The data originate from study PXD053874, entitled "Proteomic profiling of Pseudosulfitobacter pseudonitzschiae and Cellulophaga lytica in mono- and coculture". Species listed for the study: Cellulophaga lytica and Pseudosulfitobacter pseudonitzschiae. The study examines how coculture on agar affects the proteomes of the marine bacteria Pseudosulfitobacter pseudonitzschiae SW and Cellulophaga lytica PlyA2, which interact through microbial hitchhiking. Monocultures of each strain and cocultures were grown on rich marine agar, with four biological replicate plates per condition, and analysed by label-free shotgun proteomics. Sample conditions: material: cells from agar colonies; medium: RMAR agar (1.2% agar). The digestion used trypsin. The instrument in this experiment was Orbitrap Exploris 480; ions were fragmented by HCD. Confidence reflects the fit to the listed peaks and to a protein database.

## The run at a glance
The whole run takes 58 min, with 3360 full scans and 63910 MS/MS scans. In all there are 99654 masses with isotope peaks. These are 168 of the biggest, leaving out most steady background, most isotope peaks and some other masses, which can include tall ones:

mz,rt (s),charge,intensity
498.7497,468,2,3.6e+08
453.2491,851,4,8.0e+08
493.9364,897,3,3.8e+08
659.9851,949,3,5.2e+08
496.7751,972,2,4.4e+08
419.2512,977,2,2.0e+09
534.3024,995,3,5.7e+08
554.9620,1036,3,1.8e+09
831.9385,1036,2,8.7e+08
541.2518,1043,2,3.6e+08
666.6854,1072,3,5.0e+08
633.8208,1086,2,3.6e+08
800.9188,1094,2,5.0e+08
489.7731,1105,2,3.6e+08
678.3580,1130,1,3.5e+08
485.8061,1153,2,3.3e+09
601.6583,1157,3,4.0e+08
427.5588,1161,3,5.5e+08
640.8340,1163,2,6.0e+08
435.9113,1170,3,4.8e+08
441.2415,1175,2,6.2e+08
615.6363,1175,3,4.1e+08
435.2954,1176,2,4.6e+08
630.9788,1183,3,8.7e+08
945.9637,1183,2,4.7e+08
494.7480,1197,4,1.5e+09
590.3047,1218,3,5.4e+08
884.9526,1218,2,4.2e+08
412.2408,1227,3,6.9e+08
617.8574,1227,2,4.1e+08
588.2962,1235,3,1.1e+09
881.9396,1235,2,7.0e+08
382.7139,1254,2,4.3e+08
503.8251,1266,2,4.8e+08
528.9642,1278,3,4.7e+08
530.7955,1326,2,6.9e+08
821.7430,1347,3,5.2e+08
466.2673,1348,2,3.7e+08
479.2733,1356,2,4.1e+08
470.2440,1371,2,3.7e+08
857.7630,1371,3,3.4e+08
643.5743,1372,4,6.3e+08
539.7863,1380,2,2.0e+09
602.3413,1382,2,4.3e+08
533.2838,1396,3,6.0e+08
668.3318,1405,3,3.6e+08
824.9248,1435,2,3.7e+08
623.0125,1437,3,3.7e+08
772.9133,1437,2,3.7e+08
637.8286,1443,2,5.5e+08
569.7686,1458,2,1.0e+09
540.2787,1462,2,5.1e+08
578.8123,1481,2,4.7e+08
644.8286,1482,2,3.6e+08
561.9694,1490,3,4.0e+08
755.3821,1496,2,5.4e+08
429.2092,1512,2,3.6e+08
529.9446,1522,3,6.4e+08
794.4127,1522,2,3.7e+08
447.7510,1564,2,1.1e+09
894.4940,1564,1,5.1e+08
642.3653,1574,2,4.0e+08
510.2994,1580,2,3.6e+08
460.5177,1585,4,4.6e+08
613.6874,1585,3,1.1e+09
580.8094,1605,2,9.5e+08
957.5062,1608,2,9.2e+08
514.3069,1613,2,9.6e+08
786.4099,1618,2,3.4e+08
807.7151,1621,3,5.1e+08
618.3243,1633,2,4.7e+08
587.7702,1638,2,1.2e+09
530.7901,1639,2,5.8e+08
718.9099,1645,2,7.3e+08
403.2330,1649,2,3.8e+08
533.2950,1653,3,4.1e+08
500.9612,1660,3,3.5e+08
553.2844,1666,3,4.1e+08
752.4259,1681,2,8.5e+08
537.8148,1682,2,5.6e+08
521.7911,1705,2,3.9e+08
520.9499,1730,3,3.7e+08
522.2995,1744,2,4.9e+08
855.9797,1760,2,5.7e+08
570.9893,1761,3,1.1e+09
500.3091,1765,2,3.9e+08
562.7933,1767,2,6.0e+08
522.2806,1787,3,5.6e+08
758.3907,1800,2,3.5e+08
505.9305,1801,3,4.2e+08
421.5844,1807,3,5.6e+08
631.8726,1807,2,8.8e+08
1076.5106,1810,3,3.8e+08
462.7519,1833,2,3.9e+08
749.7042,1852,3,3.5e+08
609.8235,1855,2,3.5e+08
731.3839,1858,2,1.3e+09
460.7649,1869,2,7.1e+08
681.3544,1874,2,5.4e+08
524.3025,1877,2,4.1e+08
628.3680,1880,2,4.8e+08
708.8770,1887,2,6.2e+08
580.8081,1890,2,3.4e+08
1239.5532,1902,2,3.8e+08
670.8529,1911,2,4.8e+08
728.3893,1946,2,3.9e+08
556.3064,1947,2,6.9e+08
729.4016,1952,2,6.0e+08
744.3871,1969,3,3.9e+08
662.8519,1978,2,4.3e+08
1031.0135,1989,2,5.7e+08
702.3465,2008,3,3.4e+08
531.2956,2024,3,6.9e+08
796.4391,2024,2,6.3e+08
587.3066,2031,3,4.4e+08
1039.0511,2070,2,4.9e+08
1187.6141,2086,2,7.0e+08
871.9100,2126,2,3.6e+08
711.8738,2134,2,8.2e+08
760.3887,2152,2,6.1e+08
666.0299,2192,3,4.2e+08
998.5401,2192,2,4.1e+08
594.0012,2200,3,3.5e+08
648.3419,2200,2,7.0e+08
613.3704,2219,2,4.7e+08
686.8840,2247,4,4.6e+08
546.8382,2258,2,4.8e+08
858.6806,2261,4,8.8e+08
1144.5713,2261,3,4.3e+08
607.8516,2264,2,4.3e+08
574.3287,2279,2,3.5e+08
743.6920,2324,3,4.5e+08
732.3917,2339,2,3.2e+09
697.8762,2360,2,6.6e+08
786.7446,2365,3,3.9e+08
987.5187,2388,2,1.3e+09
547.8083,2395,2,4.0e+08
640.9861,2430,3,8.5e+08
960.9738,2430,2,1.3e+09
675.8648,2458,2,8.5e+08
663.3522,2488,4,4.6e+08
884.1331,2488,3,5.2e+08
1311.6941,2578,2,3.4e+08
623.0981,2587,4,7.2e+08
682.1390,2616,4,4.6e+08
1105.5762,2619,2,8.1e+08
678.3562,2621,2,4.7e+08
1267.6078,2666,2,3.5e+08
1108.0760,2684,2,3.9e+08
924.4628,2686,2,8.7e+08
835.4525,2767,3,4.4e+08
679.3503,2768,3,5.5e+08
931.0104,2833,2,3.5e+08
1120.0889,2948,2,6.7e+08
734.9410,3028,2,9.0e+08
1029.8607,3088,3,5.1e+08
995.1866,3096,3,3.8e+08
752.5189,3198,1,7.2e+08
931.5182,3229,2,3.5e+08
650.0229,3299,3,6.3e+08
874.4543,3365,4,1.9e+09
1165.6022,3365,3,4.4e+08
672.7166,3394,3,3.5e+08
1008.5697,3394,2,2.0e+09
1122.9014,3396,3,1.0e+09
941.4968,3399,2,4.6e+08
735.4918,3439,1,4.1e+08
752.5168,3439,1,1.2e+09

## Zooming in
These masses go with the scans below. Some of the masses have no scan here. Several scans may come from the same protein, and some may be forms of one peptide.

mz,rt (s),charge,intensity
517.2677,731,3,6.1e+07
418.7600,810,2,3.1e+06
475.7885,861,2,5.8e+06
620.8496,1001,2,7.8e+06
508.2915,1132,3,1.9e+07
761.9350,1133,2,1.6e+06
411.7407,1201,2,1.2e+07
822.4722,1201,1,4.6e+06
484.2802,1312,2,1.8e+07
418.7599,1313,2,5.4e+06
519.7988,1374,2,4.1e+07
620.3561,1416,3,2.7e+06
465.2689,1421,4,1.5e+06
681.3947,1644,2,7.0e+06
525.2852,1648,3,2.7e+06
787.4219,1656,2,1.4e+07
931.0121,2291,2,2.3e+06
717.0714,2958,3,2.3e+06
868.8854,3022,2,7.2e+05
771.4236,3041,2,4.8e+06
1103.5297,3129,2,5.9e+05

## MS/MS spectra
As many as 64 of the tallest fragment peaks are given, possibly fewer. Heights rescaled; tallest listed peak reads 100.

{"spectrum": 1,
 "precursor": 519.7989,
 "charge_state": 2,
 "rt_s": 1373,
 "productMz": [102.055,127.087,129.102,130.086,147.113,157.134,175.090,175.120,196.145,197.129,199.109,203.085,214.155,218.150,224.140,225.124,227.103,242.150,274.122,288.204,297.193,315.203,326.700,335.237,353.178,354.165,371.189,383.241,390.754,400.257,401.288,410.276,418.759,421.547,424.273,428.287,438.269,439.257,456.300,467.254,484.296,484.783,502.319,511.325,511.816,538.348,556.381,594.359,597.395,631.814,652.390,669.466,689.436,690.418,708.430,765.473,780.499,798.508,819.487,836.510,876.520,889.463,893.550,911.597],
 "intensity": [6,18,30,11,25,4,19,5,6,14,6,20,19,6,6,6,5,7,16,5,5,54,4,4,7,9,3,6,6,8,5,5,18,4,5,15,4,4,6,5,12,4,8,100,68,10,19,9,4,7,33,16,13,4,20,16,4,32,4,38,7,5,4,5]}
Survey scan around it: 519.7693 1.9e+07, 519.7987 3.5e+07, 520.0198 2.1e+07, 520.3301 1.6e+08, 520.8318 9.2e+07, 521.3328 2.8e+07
Candidate: AMAINHILR (prob. 0.99)
Protein: Uncharacterized protein (Celly_3106, F0RDW8)
Labelled peaks: 836.510 is y7, 652.390 is y5, 203.085 is b2, 175.090 is a2, 418.759 is y7++, 765.473 is y6, 274.122 is b3, 538.348 is y4, 383.241 is y6++, 401.288 is y3, 175.120 is y1, 288.204 is y2, 326.700 is y5++, 819.487 is y7-NH3
Probably co-isolated: QLEIKIPAK (2+, m/z 520.33): 147.113 is y1, 218.150 is y2, 242.150 is b2, 315.203 is y3, 428.287 is y4, 556.381 is y5, 669.466 is y6, 798.508 is y7, 893.550 is b8, 911.597 is y8

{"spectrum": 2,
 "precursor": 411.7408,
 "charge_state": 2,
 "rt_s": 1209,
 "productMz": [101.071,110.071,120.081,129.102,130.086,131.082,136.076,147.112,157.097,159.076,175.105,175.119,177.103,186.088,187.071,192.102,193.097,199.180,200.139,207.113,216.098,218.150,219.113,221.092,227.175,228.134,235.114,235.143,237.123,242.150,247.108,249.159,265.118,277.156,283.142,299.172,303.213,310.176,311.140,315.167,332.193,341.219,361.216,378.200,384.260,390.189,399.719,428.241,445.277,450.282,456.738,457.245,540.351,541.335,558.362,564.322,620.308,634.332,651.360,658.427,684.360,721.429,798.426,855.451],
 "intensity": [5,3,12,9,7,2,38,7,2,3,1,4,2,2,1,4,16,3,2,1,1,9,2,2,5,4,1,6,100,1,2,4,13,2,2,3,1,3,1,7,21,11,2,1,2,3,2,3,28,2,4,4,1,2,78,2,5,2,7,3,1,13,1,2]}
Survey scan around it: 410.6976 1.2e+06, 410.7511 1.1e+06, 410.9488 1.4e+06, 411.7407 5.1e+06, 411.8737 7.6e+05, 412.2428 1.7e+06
Candidate: TYLLNAK (prob. 0.99)
Protein: Uncharacterized protein (Celly_3106, F0RDW8)
Labelled peaks: 237.123 is a2, 558.362 is y5, 136.076 is immonium Y, 445.277 is y4, 332.193 is y3, 265.118 is b2, 721.429 is y6, 341.219 is LLN internal, 129.102 is y1-H2O, 218.150 is y2, 147.112 is y1, 130.086 is y1-NH3, 315.167 is y3-NH3, 227.175 is LL internal, 249.159 is YL-CO internal, 228.134 is LN internal, 299.172 is LNA internal, 199.180 is LL-CO internal, 361.216 is y6++, 200.139 is y2-H2O, 277.156 is YL internal, 186.088 is NA internal, 541.335 is y5-NH3, 247.108 is b2-H2O, 378.200 is b3

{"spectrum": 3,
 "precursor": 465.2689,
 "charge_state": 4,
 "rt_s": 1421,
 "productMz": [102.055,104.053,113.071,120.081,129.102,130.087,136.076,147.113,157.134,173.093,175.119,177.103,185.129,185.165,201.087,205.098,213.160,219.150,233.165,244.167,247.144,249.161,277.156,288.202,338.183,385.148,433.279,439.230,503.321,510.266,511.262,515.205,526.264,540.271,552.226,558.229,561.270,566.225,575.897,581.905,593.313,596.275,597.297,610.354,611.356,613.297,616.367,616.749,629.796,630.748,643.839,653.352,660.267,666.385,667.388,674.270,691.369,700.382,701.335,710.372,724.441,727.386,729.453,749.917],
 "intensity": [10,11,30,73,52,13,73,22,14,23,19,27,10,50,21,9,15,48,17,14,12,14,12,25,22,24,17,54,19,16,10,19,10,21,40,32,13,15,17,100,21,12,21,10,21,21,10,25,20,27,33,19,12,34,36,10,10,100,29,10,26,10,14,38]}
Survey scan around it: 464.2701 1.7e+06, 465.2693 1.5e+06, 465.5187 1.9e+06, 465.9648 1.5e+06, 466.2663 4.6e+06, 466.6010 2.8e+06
Candidate: VLFVLTSHDKLGDTGKK (prob. 0.90)
Protein: ThiJ/PfpI domain-containing protein (Celly_2840, F0RBK7)
Labelled peaks: 700.382 is y13++, 120.081 is immonium F, 439.230 is LTSH internal, 129.102 is y1-H2O, 185.165 is a2, 749.917 is y14++, 643.839 is y12++, 147.113 is y1, 593.313 is y11++, 433.279 is y4, 213.160 is b2, 130.087 is y1-NH3

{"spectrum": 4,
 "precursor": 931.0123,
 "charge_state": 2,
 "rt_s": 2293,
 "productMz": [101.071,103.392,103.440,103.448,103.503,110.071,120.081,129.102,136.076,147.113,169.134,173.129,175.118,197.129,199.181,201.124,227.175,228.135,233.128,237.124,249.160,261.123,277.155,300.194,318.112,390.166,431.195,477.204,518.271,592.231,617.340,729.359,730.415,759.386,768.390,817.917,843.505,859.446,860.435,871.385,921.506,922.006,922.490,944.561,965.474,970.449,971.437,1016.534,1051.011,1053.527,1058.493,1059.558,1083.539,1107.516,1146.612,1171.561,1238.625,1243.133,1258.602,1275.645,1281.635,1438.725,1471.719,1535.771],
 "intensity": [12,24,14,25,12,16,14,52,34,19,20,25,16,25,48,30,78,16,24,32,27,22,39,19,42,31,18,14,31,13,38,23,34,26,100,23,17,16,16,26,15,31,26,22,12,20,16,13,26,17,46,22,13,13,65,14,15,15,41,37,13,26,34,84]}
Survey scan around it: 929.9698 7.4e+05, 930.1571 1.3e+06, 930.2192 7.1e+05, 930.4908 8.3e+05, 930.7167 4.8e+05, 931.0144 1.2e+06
Candidate: LLVPYESDTLLVNAASR (prob. 0.99)
Protein: Cardiolipin synthase (Celly_2120, F0REG6)
Labelled peaks: 768.390 is y14++, 1535.771 is y14, 227.175 is b2, 1146.612 is y11, 199.181 is a2, 1258.602 is y12-NH3, 617.340 is y6, 1275.645 is y12, 730.415 is y7, 136.076 is immonium Y, 390.166 is PYE internal, 922.006 is precursor-H2O++, 518.271 is y5, 922.490 is precursor-NH3++, 759.386 is y14-H2O++, 1438.725 is y13, 197.129 is VP internal, 233.128 is PY-CO internal, 817.917 is y15++, 944.561 is y9, 261.123 is PY internal, 169.134 is VP-CO internal, 843.505 is y8, 175.118 is y1

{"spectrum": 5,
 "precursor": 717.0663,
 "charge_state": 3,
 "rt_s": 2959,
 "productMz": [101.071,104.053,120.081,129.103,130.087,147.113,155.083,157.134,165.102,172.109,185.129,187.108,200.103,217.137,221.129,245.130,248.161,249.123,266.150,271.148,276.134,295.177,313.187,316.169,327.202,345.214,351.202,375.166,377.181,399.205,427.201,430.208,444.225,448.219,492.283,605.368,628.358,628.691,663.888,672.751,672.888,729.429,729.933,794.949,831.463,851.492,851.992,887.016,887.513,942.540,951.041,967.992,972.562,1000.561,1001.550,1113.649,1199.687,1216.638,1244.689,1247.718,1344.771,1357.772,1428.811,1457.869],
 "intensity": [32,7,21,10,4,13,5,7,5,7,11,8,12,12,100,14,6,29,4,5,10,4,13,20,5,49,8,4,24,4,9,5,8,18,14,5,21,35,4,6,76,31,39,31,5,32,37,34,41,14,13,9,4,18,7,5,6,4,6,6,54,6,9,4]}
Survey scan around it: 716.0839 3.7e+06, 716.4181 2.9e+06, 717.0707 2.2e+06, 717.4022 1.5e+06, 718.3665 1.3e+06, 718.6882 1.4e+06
Candidate: TFQALMLPFIRPEIFPTK (prob. 0.99)
Protein: SprT-like domain-containing protein (Celly_2075, F0REC1)
Labelled peaks: 221.129 is a2, 672.888 is y11++, 1344.771 is y11, 345.214 is y3, 887.513 is y15++ M+1, 729.933 is y12++ M+1, 851.992 is y14++ M+1, 887.016 is y15++, 101.071 is immonium Q, 851.492 is y14++, 794.949 is y13++, 729.429 is y12++, 249.123 is b2, 377.181 is b3, 120.081 is immonium F, 316.169 is ALM internal, 448.219 is b4, 245.130 is LM internal, 492.283 is y4, 147.113 is y1, 313.187 is QAL internal, 951.041 is y16++, 217.137 is LM-CO internal, 200.103 is QA internal, 185.129 is AL internal, 276.134 is FQ internal, 129.103 is y1-H2O, 444.225 is QALM internal, 104.053 is immonium M, 172.109 is QA-CO internal, 157.134 is AL-CO internal, 1247.718 is y10, 248.161 is y2, 605.368 is y5, 430.208 is b4-H2O, 327.202 is y3-H2O, 831.463 is y7, 130.087 is y1-NH3, 663.888 is y11-H2O++

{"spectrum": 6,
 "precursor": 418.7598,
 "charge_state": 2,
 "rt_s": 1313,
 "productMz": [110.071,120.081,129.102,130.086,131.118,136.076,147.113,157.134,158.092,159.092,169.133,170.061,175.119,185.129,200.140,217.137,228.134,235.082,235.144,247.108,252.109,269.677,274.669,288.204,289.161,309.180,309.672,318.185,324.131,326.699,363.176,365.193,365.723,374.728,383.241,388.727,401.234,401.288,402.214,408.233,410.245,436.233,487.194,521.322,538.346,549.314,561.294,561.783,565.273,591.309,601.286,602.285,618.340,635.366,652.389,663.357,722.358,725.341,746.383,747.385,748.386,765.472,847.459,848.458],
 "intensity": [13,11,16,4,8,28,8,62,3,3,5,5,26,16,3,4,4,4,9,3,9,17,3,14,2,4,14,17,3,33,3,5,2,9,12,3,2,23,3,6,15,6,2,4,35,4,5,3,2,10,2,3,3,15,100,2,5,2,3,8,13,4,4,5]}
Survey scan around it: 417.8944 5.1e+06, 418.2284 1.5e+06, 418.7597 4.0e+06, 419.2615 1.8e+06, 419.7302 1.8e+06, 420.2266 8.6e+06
Against scan 1, this peptide measures about 202.08 Da lighter. The peaks in common include scan 1's y1, y2, y3, y4, y5, y5++, y6 and y6++.
Candidate: AINHILR (prob. 0.99)
Protein: Uncharacterized protein (Celly_3106, F0RDW8)
Labelled peaks: 652.389 is y5, 157.134 is a2, 538.346 is y4, 326.699 is y5++, 175.119 is y1, 401.288 is y3, 318.185 is y5-NH3++, 269.677 is y4++, 185.129 is b2, 635.366 is y5-NH3, 410.245 is precursor-NH3++, 288.204 is y2, 110.071 is immonium H, 383.241 is y6++, 374.728 is y6-NH3++, 252.109 is NH internal, 436.233 is b4, 408.233 is a4, 365.193 is INH internal, 228.134 is IN internal, 765.472 is y6, 549.314 is b5, 521.322 is y4-NH3, 200.140 is IN-CO internal, 158.092 is y1-NH3

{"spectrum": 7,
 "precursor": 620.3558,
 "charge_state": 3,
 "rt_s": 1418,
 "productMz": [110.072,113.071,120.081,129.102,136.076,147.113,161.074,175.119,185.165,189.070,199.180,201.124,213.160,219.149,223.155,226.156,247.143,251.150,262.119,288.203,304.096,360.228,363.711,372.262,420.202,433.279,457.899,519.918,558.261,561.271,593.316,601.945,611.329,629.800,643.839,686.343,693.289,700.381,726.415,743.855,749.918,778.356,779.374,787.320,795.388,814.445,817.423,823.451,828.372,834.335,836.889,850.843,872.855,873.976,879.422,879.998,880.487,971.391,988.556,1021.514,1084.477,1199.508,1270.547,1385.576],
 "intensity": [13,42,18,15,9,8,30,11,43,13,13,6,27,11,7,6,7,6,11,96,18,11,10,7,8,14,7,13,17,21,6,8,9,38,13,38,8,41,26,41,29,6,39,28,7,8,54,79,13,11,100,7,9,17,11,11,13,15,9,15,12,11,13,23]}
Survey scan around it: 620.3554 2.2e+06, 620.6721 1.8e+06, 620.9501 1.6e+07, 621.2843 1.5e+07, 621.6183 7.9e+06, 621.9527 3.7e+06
Candidate: VLFVLTSHDKLGDTGKK selected as M+1 (prob. 0.99)
Protein: ThiJ/PfpI domain-containing protein (Celly_2840, F0RBK7)
Labelled peaks: 823.451 is y15++, 185.165 is a2, 700.381 is y13++, 749.918 is y14++, 213.160 is b2, 120.081 is immonium F, 129.102 is y1-H2O, 433.279 is y4, 110.072 is immonium H, 643.839 is y12++, 360.228 is b3, 879.998 is y16++, 147.113 is y1, 814.445 is y15-H2O++, 593.316 is y11++

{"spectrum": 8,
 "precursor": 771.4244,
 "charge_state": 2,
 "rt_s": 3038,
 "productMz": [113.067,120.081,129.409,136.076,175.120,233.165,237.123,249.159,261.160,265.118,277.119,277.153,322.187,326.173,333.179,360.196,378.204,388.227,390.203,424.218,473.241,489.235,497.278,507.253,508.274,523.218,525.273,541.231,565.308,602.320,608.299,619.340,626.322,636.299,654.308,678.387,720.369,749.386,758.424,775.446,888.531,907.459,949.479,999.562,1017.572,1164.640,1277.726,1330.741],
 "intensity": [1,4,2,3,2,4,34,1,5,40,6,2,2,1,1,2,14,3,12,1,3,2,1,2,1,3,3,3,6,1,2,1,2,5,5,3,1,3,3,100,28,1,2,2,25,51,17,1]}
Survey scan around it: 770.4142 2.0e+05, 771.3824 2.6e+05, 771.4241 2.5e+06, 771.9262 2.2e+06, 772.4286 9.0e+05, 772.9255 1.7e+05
Candidate: TYIFELPIGSVFR (prob. 0.99)
Protein: SprT-like domain-containing protein (Celly_2075, F0REC1)
Labelled peaks: 775.446 is y7, 1164.640 is y10, 265.118 is b2, 237.123 is a2, 888.531 is y8, 1017.572 is y9, 1277.726 is y11, 378.204 is b3, 390.203 is IFE internal, 277.119 is FE internal, 565.308 is y5, 636.299 is b5-H2O, 261.160 is IF internal, 654.308 is b5, 233.165 is IF-CO internal, 120.081 is immonium F, 525.273 is b4, 758.424 is y7-NH3, 388.227 is y7++, 136.076 is immonium Y, 678.387 is y6, 749.386 is b6-H2O, 999.562 is y9-H2O, 175.120 is y1, 277.153 is YI internal, 360.196 is b3-H2O, 626.322 is a5, 322.187 is y2, 497.278 is a4, 249.159 is YI-CO internal

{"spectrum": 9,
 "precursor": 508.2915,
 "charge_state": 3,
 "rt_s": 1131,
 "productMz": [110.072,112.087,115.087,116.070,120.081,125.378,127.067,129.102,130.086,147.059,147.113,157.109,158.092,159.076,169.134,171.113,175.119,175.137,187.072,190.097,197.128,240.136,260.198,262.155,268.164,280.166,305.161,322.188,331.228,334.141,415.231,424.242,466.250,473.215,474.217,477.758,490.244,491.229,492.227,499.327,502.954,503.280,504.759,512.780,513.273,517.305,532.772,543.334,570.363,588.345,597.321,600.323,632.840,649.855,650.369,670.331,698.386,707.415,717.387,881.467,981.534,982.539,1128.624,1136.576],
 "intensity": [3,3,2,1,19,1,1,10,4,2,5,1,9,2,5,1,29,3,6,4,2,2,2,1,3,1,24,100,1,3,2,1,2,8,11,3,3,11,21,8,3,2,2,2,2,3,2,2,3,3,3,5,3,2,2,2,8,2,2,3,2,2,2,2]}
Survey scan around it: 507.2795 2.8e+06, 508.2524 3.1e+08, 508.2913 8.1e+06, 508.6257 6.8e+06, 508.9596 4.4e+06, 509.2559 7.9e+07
Candidate: KPVAFVC[+71.0371]HAPAALK (prob. 0.90)
Protein: ThiJ/PfpI domain-containing protein (Celly_2840, F0RBK7)
Labelled peaks: 120.081 is immonium F, 129.102 is y1-H2O, 499.327 is y5, 147.113 is y1, 130.086 is y1-NH3, 570.363 is y6, 110.072 is immonium H, 881.467 is y8, 260.198 is y2, 707.415 is y7, 512.780 is b9++, 543.334 is b5, 331.228 is y3

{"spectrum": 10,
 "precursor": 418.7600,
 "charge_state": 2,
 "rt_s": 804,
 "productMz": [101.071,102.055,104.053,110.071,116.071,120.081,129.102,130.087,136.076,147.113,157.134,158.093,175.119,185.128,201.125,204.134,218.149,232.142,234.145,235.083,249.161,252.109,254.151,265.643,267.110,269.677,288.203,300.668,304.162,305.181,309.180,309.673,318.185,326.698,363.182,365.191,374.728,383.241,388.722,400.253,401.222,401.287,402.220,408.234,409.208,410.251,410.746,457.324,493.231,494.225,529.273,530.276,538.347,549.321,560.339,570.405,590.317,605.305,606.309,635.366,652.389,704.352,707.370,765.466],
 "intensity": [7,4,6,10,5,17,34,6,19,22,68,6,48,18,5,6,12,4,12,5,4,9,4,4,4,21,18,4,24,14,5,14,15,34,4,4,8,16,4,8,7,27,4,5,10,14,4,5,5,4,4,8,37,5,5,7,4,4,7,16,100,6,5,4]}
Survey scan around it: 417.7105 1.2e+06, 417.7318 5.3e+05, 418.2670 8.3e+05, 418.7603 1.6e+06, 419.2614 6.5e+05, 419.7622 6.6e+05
The same precursor as scan 6, but 8 min earlier. Shared peaks include that scan's y2, y3, y4, y4++, y5, y5++, y6 and y6++.
Candidate: AINHILR (prob. 0.99)
Protein: Uncharacterized protein (Celly_3106, F0RDW8)
Labelled peaks: 652.389 is y5, 157.134 is a2, 175.119 is y1, 538.347 is y4, 326.698 is y5++, 401.287 is y3, 269.677 is y4++, 185.128 is b2, 288.203 is y2, 383.241 is y6++, 635.366 is y5-NH3, 318.185 is y5-NH3++, 110.071 is immonium H, 252.109 is NH internal, 374.728 is y6-NH3++, 158.093 is y1-NH3, 365.191 is INH internal, 765.466 is y6

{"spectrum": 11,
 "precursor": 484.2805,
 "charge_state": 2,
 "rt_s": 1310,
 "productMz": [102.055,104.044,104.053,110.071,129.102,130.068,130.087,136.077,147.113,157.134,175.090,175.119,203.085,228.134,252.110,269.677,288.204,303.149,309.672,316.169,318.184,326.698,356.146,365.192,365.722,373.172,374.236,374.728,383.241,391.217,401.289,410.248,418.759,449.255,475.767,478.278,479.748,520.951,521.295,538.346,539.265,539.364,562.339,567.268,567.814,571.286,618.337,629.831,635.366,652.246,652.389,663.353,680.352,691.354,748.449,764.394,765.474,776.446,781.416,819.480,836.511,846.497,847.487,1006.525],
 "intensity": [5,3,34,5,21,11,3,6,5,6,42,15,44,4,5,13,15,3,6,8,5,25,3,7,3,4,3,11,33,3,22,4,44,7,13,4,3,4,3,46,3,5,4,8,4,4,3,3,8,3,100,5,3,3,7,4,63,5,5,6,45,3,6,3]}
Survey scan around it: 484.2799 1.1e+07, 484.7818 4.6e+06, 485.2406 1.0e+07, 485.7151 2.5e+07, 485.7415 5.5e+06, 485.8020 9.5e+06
Relative to scan 1, this peptide measures about 71.04 Da lighter. Shared peaks include scan 1's y3, y4, y5, y5++, y6, y6++, y7 and y7++. Shifted by that mass: that scan's b3 to 203.085 (b2 here).
Candidate: MAINHILR (prob. 0.99)
Protein: Uncharacterized protein (Celly_3106, F0RDW8)
Labelled peaks: 652.389 is y5, 765.474 is y6, 538.346 is y4, 836.511 is y7, 203.085 is b2, 418.759 is y7++, 175.090 is a2, 104.053 is immonium M, 383.241 is y6++, 326.698 is y5++, 401.289 is y3, 288.204 is y2, 175.119 is y1, 269.677 is y4++, 475.767 is precursor-NH3++, 374.728 is y6-NH3++, 635.366 is y5-NH3, 316.169 is b3, 567.268 is b5, 748.449 is y6-NH3, 365.192 is INH internal, 819.480 is y7-NH3, 318.184 is y5-NH3++, 252.110 is NH internal, 110.071 is immonium H, 410.248 is y7-NH3++, 478.278 is INHI internal, 228.134 is IN internal, 680.352 is b6

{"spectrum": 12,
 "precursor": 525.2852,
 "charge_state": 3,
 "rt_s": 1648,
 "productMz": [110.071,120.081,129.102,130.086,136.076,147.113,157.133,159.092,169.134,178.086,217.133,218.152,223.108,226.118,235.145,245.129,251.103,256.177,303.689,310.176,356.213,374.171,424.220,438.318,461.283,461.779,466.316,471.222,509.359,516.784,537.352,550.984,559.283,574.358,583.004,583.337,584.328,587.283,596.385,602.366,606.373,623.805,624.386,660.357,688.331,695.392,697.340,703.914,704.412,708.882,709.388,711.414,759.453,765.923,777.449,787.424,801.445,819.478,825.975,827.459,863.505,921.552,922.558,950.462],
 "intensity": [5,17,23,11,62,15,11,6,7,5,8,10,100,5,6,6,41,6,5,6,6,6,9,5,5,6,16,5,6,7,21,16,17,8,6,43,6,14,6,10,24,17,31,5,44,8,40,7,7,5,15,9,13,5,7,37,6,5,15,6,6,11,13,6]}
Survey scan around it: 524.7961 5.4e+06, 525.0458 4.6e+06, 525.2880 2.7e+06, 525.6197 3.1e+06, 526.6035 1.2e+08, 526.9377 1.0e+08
Candidate: RVPLASYVTYNYK (prob. 0.99)
Protein: Uncharacterized protein (Celly_3106, F0RDW8)
Labelled peaks: 136.076 is immonium Y, 688.331 is y5, 787.424 is precursor++, 624.386 is b6, 606.373 is b6-H2O, 129.102 is y1-H2O, 537.352 is b5, 120.081 is b2-NH3++, 466.316 is b4, 147.113 is y1, 587.283 is y4, 130.086 is y1-NH3, 424.220 is y3, 310.176 is y2, 256.177 is b2, 596.385 is a6, 509.359 is a5, 950.462 is y7, 303.689 is b6-H2O++, 438.318 is a4

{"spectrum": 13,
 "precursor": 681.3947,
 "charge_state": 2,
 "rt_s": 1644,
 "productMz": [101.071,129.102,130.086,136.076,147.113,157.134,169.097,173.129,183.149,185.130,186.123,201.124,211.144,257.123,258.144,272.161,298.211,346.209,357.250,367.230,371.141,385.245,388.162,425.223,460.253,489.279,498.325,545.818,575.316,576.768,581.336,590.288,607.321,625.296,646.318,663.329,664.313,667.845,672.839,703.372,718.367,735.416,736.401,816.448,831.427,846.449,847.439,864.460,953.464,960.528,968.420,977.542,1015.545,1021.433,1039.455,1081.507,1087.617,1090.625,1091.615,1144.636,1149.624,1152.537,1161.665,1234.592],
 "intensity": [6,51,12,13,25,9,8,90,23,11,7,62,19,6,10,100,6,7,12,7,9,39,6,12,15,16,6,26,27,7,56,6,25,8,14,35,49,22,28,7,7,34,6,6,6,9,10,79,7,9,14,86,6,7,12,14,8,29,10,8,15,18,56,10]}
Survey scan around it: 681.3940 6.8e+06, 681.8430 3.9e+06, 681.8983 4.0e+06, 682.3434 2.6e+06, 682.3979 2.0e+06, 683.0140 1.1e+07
Candidate: SIALIEKFNAQK (prob. 0.99)
Protein: ThiJ/PfpI domain-containing protein (Celly_2840, F0RBK7)
Labelled peaks: 272.161 is b3, 173.129 is a2, 977.542 is y8, 864.460 is y7, 201.124 is b2, 1161.665 is y10, 581.336 is y10++, 129.102 is y1-H2O, 385.245 is b4, 735.416 is y6, 1090.625 is y9, 545.818 is y9++, 147.113 is y1, 607.321 is y5, 489.279 is y8++, 460.253 is y4, 130.086 is y1-NH3, 357.250 is a4, 185.130 is IA internal, 847.439 is y7-NH3, 258.144 is y2-NH3, 846.449 is y7-H2O, 157.134 is IA-CO internal, 1087.617 is b10, 1144.636 is y10-NH3, 367.230 is b4-H2O, 346.209 is y3, 590.288 is y5-NH3, 298.211 is IAL internal, 498.325 is b5, 101.071 is immonium Q

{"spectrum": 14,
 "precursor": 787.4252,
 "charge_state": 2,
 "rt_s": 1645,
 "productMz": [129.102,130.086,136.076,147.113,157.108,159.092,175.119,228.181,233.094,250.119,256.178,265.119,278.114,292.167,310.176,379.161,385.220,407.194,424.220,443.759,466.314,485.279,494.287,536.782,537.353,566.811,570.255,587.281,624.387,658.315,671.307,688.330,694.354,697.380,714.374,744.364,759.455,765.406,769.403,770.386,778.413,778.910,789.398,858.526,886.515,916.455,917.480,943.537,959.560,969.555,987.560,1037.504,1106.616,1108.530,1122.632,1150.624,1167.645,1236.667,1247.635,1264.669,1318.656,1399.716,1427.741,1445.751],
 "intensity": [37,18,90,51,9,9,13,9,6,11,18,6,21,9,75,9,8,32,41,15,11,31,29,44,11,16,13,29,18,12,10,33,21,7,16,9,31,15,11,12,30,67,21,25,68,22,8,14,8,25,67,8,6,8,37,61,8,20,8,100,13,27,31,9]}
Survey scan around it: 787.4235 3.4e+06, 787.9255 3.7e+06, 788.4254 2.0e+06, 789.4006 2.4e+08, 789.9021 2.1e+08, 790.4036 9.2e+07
Same neutral mass as scan 12, at another charge and at about the same time. The peaks in common include that scan's b4, b5, b6, y1, y2, y3, y4 and y5.
Candidate: RVPLASYVTYNYK (prob. 0.99)
Protein: Uncharacterized protein (Celly_3106, F0RDW8)
Labelled peaks: 1264.669 is b11, 136.076 is immonium Y, 310.176 is y2, 886.515 is b8, 987.560 is b9, 778.910 is precursor-NH3++, 1150.624 is b10, 147.113 is y1, 424.220 is y3, 129.102 is y1-H2O, 1122.632 is a10, 688.330 is y5, 407.194 is y3-NH3, 485.279 is b9-H2O++, 1427.741 is b12, 778.413 is precursor-H2O++, 494.287 is b9++, 587.281 is y4, 1399.716 is y12-H2O, 858.526 is a8, 969.555 is b9-H2O, 278.114 is YN internal, 1236.667 is a11, 130.086 is y1-NH3, 256.178 is b2, 624.387 is b6, 714.374 is b12++, 566.811 is b10-H2O++, 443.759 is b8++, 1318.656 is y11, 570.255 is y4-NH3, 770.386 is y6-NH3, 250.119 is YN-CO internal, 466.314 is b4, 537.353 is b5, 671.307 is y5-NH3, 379.161 is TYN internal, 292.167 is y2-H2O, 228.181 is a2, 1247.635 is b11-NH3, 1037.504 is y8, 385.220 is b7-H2O++, 1108.530 is y9, 265.119 is TY internal

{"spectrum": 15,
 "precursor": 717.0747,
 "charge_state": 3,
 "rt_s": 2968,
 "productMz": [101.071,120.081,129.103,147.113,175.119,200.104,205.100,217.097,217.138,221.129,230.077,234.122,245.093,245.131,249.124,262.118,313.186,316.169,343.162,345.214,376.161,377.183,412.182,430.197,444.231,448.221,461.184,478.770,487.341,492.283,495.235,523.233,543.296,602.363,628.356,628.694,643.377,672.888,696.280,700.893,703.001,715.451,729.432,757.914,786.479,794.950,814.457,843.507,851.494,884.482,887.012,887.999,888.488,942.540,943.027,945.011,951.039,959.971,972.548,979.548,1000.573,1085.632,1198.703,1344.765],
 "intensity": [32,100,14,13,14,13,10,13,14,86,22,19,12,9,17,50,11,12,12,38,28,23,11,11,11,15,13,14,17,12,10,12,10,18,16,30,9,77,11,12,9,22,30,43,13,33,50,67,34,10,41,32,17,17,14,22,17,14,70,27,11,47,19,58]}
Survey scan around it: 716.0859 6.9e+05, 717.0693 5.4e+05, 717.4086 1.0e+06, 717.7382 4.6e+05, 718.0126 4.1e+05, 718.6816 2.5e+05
Same precursor as scan 5 and at about the same time. Recurring here: scan 5's y4, y11, y11++, y12++, y13++, y14++, y15++ and y16++.
Candidate: TFQALMLPFIRPEIFPTK (prob. 0.90)
Protein: SprT-like domain-containing protein (Celly_2075, F0REC1)
Labelled peaks: 120.081 is immonium F, 221.129 is a2, 672.888 is y11++, 1344.765 is y11, 887.012 is y15++, 345.214 is y3, 851.494 is y14++, 794.950 is y13++, 101.071 is immonium Q, 729.432 is y12++, 377.183 is b3, 249.124 is b2, 951.039 is y16++, 448.221 is b4, 129.103 is y1-H2O, 147.113 is y1, 492.283 is y4, 316.169 is ALM internal, 313.186 is QAL internal, 444.231 is QALM internal, 543.296 is b5-H2O

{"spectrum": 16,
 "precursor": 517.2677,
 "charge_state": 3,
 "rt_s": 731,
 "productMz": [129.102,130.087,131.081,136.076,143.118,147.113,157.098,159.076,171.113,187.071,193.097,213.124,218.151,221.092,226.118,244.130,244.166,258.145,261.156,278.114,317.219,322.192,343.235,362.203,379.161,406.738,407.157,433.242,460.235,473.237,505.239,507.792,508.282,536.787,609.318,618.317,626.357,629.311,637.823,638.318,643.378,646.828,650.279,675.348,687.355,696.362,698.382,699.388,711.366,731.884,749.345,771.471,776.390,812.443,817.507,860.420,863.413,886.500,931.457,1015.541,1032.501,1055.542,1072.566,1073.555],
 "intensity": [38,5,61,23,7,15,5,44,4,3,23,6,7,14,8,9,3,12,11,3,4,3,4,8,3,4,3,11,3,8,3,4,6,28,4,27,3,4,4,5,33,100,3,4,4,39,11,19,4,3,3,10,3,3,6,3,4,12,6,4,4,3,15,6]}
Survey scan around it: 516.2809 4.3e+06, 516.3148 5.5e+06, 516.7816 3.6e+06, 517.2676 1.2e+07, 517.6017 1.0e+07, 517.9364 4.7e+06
Candidate: none found

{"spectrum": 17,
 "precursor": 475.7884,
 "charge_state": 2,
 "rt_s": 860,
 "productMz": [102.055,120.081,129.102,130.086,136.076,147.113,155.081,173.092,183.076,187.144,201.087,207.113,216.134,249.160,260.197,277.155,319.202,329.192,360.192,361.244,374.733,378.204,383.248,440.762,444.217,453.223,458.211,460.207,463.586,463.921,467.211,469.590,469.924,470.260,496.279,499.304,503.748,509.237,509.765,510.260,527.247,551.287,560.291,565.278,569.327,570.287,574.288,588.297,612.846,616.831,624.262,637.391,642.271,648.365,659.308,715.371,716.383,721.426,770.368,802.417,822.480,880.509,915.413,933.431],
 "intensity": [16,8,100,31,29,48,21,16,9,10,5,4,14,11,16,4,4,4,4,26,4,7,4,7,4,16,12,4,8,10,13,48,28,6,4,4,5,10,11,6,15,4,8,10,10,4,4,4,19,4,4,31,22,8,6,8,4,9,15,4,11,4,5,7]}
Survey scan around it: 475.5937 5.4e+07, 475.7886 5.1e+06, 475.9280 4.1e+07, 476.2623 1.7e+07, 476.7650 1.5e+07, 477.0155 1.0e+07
Candidate: KTYLLNAK (prob. 0.55); KKDTAFIK (prob. 0.05)
Different peptides fit this precursor.
Protein: Uncharacterized protein (Celly_3106, F0RDW8), if the peptide is right
Labelled peaks for the first candidate: 129.102 is y1-H2O, 147.113 is y1, 130.086 is y1-NH3, 136.076 is immonium Y, 822.480 is y7, 721.426 is y6, 716.383 is b6-NH3

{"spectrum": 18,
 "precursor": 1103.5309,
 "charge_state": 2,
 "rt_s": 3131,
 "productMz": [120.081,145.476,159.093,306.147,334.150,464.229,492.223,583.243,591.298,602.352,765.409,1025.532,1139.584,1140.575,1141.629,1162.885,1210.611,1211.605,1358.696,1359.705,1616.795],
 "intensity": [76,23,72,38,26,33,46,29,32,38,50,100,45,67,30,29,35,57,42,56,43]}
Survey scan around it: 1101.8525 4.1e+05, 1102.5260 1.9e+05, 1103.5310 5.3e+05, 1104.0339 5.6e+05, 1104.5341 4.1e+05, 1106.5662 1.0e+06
Candidate: TGFWVEEFANPYYNLLDK (prob. 0.90)
Protein: ThiJ/PfpI domain-containing protein (Celly_2840, F0RBK7)
Labelled peaks: 1025.532 is y8, 120.081 is immonium F, 159.093 is immonium W, 765.409 is y6, 492.223 is b4, 1139.584 is y9, 306.147 is b3, 602.352 is y5, 1210.611 is y10, 464.229 is a4, 591.298 is b5

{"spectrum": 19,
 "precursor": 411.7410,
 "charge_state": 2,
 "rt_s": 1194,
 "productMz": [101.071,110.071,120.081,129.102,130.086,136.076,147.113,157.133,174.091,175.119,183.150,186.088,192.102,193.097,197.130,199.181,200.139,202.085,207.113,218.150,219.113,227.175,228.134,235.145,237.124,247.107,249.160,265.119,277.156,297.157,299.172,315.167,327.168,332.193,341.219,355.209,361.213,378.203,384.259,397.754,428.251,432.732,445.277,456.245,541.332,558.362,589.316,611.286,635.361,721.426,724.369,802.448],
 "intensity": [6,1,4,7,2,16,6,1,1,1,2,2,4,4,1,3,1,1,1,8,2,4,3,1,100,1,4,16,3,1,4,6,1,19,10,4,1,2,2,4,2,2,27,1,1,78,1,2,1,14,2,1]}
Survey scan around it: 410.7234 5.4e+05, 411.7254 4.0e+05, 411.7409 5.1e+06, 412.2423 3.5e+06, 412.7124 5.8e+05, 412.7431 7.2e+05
The same precursor as scan 2 and at about the same time. Recurring here: that scan's b3, y1, y2, y3, y4, y5, y6 and y6++.
Candidate: TYLLNAK (prob. 0.99)
Protein: Uncharacterized protein (Celly_3106, F0RDW8)
Labelled peaks: 237.124 is a2, 558.362 is y5, 445.277 is y4, 332.193 is y3, 136.076 is immonium Y, 265.119 is b2, 721.426 is y6, 341.219 is LLN internal, 218.150 is y2, 129.102 is y1-H2O, 315.167 is y3-NH3, 147.113 is y1, 227.175 is LL internal, 249.160 is YL-CO internal, 299.172 is LNA internal, 199.181 is LL-CO internal, 228.134 is LN internal, 277.156 is YL internal, 428.251 is y4-NH3, 130.086 is y1-NH3, 186.088 is NA internal, 378.203 is b3, 541.332 is y5-NH3, 247.107 is b2-H2O, 361.213 is y6++, 200.139 is y2-H2O

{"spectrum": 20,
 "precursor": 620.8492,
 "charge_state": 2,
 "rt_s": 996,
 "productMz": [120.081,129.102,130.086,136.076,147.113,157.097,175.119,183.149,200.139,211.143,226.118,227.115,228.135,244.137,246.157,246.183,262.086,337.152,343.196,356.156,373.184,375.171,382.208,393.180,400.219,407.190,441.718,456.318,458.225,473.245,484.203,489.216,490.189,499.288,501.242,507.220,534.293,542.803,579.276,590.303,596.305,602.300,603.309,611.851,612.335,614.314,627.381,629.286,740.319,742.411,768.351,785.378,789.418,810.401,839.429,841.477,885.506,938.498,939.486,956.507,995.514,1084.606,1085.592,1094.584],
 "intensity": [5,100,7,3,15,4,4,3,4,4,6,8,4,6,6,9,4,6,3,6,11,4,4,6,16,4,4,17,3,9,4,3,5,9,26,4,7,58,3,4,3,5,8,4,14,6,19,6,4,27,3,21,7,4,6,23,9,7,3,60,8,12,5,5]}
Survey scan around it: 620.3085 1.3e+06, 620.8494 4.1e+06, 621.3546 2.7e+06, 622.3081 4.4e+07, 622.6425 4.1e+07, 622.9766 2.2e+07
Candidate: GVKDVDGNPLVK (prob. 0.99)
Protein: ThiJ/PfpI domain-containing protein (Celly_2840, F0RBK7)
Labelled peaks: 129.102 is a2, 956.507 is y9, 542.803 is y10++, 742.411 is y7, 841.477 is y8, 785.378 is b8, 627.381 is y6, 456.318 is y4, 400.219 is b4, 147.113 is y1, 612.335 is precursor-NH3++, 1084.606 is y10, 246.183 is y2, 499.288 is b5, 995.514 is b10, 534.293 is y10-NH3++, 938.498 is y9-H2O, 130.086 is y1-NH3, 614.314 is b6, 1094.584 is b11, 157.097 is b2, 441.718 is b9++, 382.208 is b4-H2O, 211.143 is PL internal, 458.225 is KDVD internal, 939.486 is y9-NH3, 768.351 is b8-NH3, 183.149 is PL-CO internal, 596.305 is b6-H2O, 343.196 is VKD internal

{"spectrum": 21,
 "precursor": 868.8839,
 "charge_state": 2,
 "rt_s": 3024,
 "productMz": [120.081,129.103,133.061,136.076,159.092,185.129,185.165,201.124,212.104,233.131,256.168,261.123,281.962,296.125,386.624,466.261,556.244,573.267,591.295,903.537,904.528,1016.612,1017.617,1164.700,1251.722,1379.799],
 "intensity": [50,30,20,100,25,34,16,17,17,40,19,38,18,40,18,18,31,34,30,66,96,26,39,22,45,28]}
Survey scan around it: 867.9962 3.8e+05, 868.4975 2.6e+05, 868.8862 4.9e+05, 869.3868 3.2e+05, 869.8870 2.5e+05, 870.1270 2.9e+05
Relative to scan 18, the neutral mass is about 469.29 Da lighter. Recurring here: that scan's b5. Shifted by that mass: that scan's y5 to 133.061 (y1 here), y8 to 556.244 (y4 here).
Candidate: TGFWVEEFANPYYN (prob. 0.85)
Protein: ThiJ/PfpI domain-containing protein (Celly_2840, F0RBK7)
Labelled peaks: 136.076 is immonium Y, 120.081 is immonium F, 296.125 is y2, 556.244 is y4, 591.295 is b5, 159.092 is immonium W, 133.061 is y1

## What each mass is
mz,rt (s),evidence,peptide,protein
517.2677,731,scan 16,unknown,-
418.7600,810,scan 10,AINHILR,Uncharacterized protein (F0RDW8)
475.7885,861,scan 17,KTYLLNAK (uncertain),"Uncharacterized protein (F0RDW8), if the peptide is right"
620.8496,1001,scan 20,GVKDVDGNPLVK,ThiJ/PfpI domain-containing protein (F0RBK7)
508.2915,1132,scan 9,KPVAFVC[+71.0371]HAPAALK,ThiJ/PfpI domain-containing protein (F0RBK7)
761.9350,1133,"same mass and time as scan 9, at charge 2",KPVAFVC[+71.0371]HAPAALK,ThiJ/PfpI domain-containing protein (F0RBK7)
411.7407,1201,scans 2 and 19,TYLLNAK,Uncharacterized protein (F0RDW8)
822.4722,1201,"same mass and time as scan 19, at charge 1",TYLLNAK,Uncharacterized protein (F0RDW8)
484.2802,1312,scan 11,MAINHILR,Uncharacterized protein (F0RDW8)
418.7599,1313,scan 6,AINHILR,Uncharacterized protein (F0RDW8)
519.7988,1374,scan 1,AMAINHILR,Uncharacterized protein (F0RDW8)
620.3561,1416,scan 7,VLFVLTSHDKLGDTGKK selected as M+1,ThiJ/PfpI domain-containing protein (F0RBK7)
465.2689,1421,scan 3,VLFVLTSHDKLGDTGKK,ThiJ/PfpI domain-containing protein (F0RBK7)
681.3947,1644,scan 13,SIALIEKFNAQK,ThiJ/PfpI domain-containing protein (F0RBK7)
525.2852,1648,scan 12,RVPLASYVTYNYK,Uncharacterized protein (F0RDW8)
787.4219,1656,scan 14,RVPLASYVTYNYK,Uncharacterized protein (F0RDW8)
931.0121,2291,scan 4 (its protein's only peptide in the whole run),LLVPYESDTLLVNAASR,Cardiolipin synthase (F0REG6) (rests on one peptide)
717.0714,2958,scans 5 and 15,TFQALMLPFIRPEIFPTK,SprT-like domain-containing protein (F0REC1)
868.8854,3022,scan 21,TGFWVEEFANPYYN,ThiJ/PfpI domain-containing protein (F0RBK7)
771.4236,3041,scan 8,TYIFELPIGSVFR,SprT-like domain-containing protein (F0REC1)
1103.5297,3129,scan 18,TGFWVEEFANPYYNLLDK,ThiJ/PfpI domain-containing protein (F0RBK7)

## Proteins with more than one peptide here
- Scans 1, 2, 6, 10, 11, 12, 14 and 19: 5 peptides of Uncharacterized protein (Celly_3106, F0RDW8). These scans cover residues 46-65 and 90-98 of its 101 residues. Scan 17 may belong here too.
- Scans 3, 7, 9, 13, 18, 20 and 21: 6 peptides of ThiJ/PfpI domain-containing protein (Celly_2840, F0RBK7). These scans cover residues 46-80 and 158-195 of its 269 residues.
- Scans 5, 8 and 15: 2 peptides of SprT-like domain-containing protein (Celly_2075, F0REC1). These scans cover residues 93-110 and 146-158 of its 199 residues.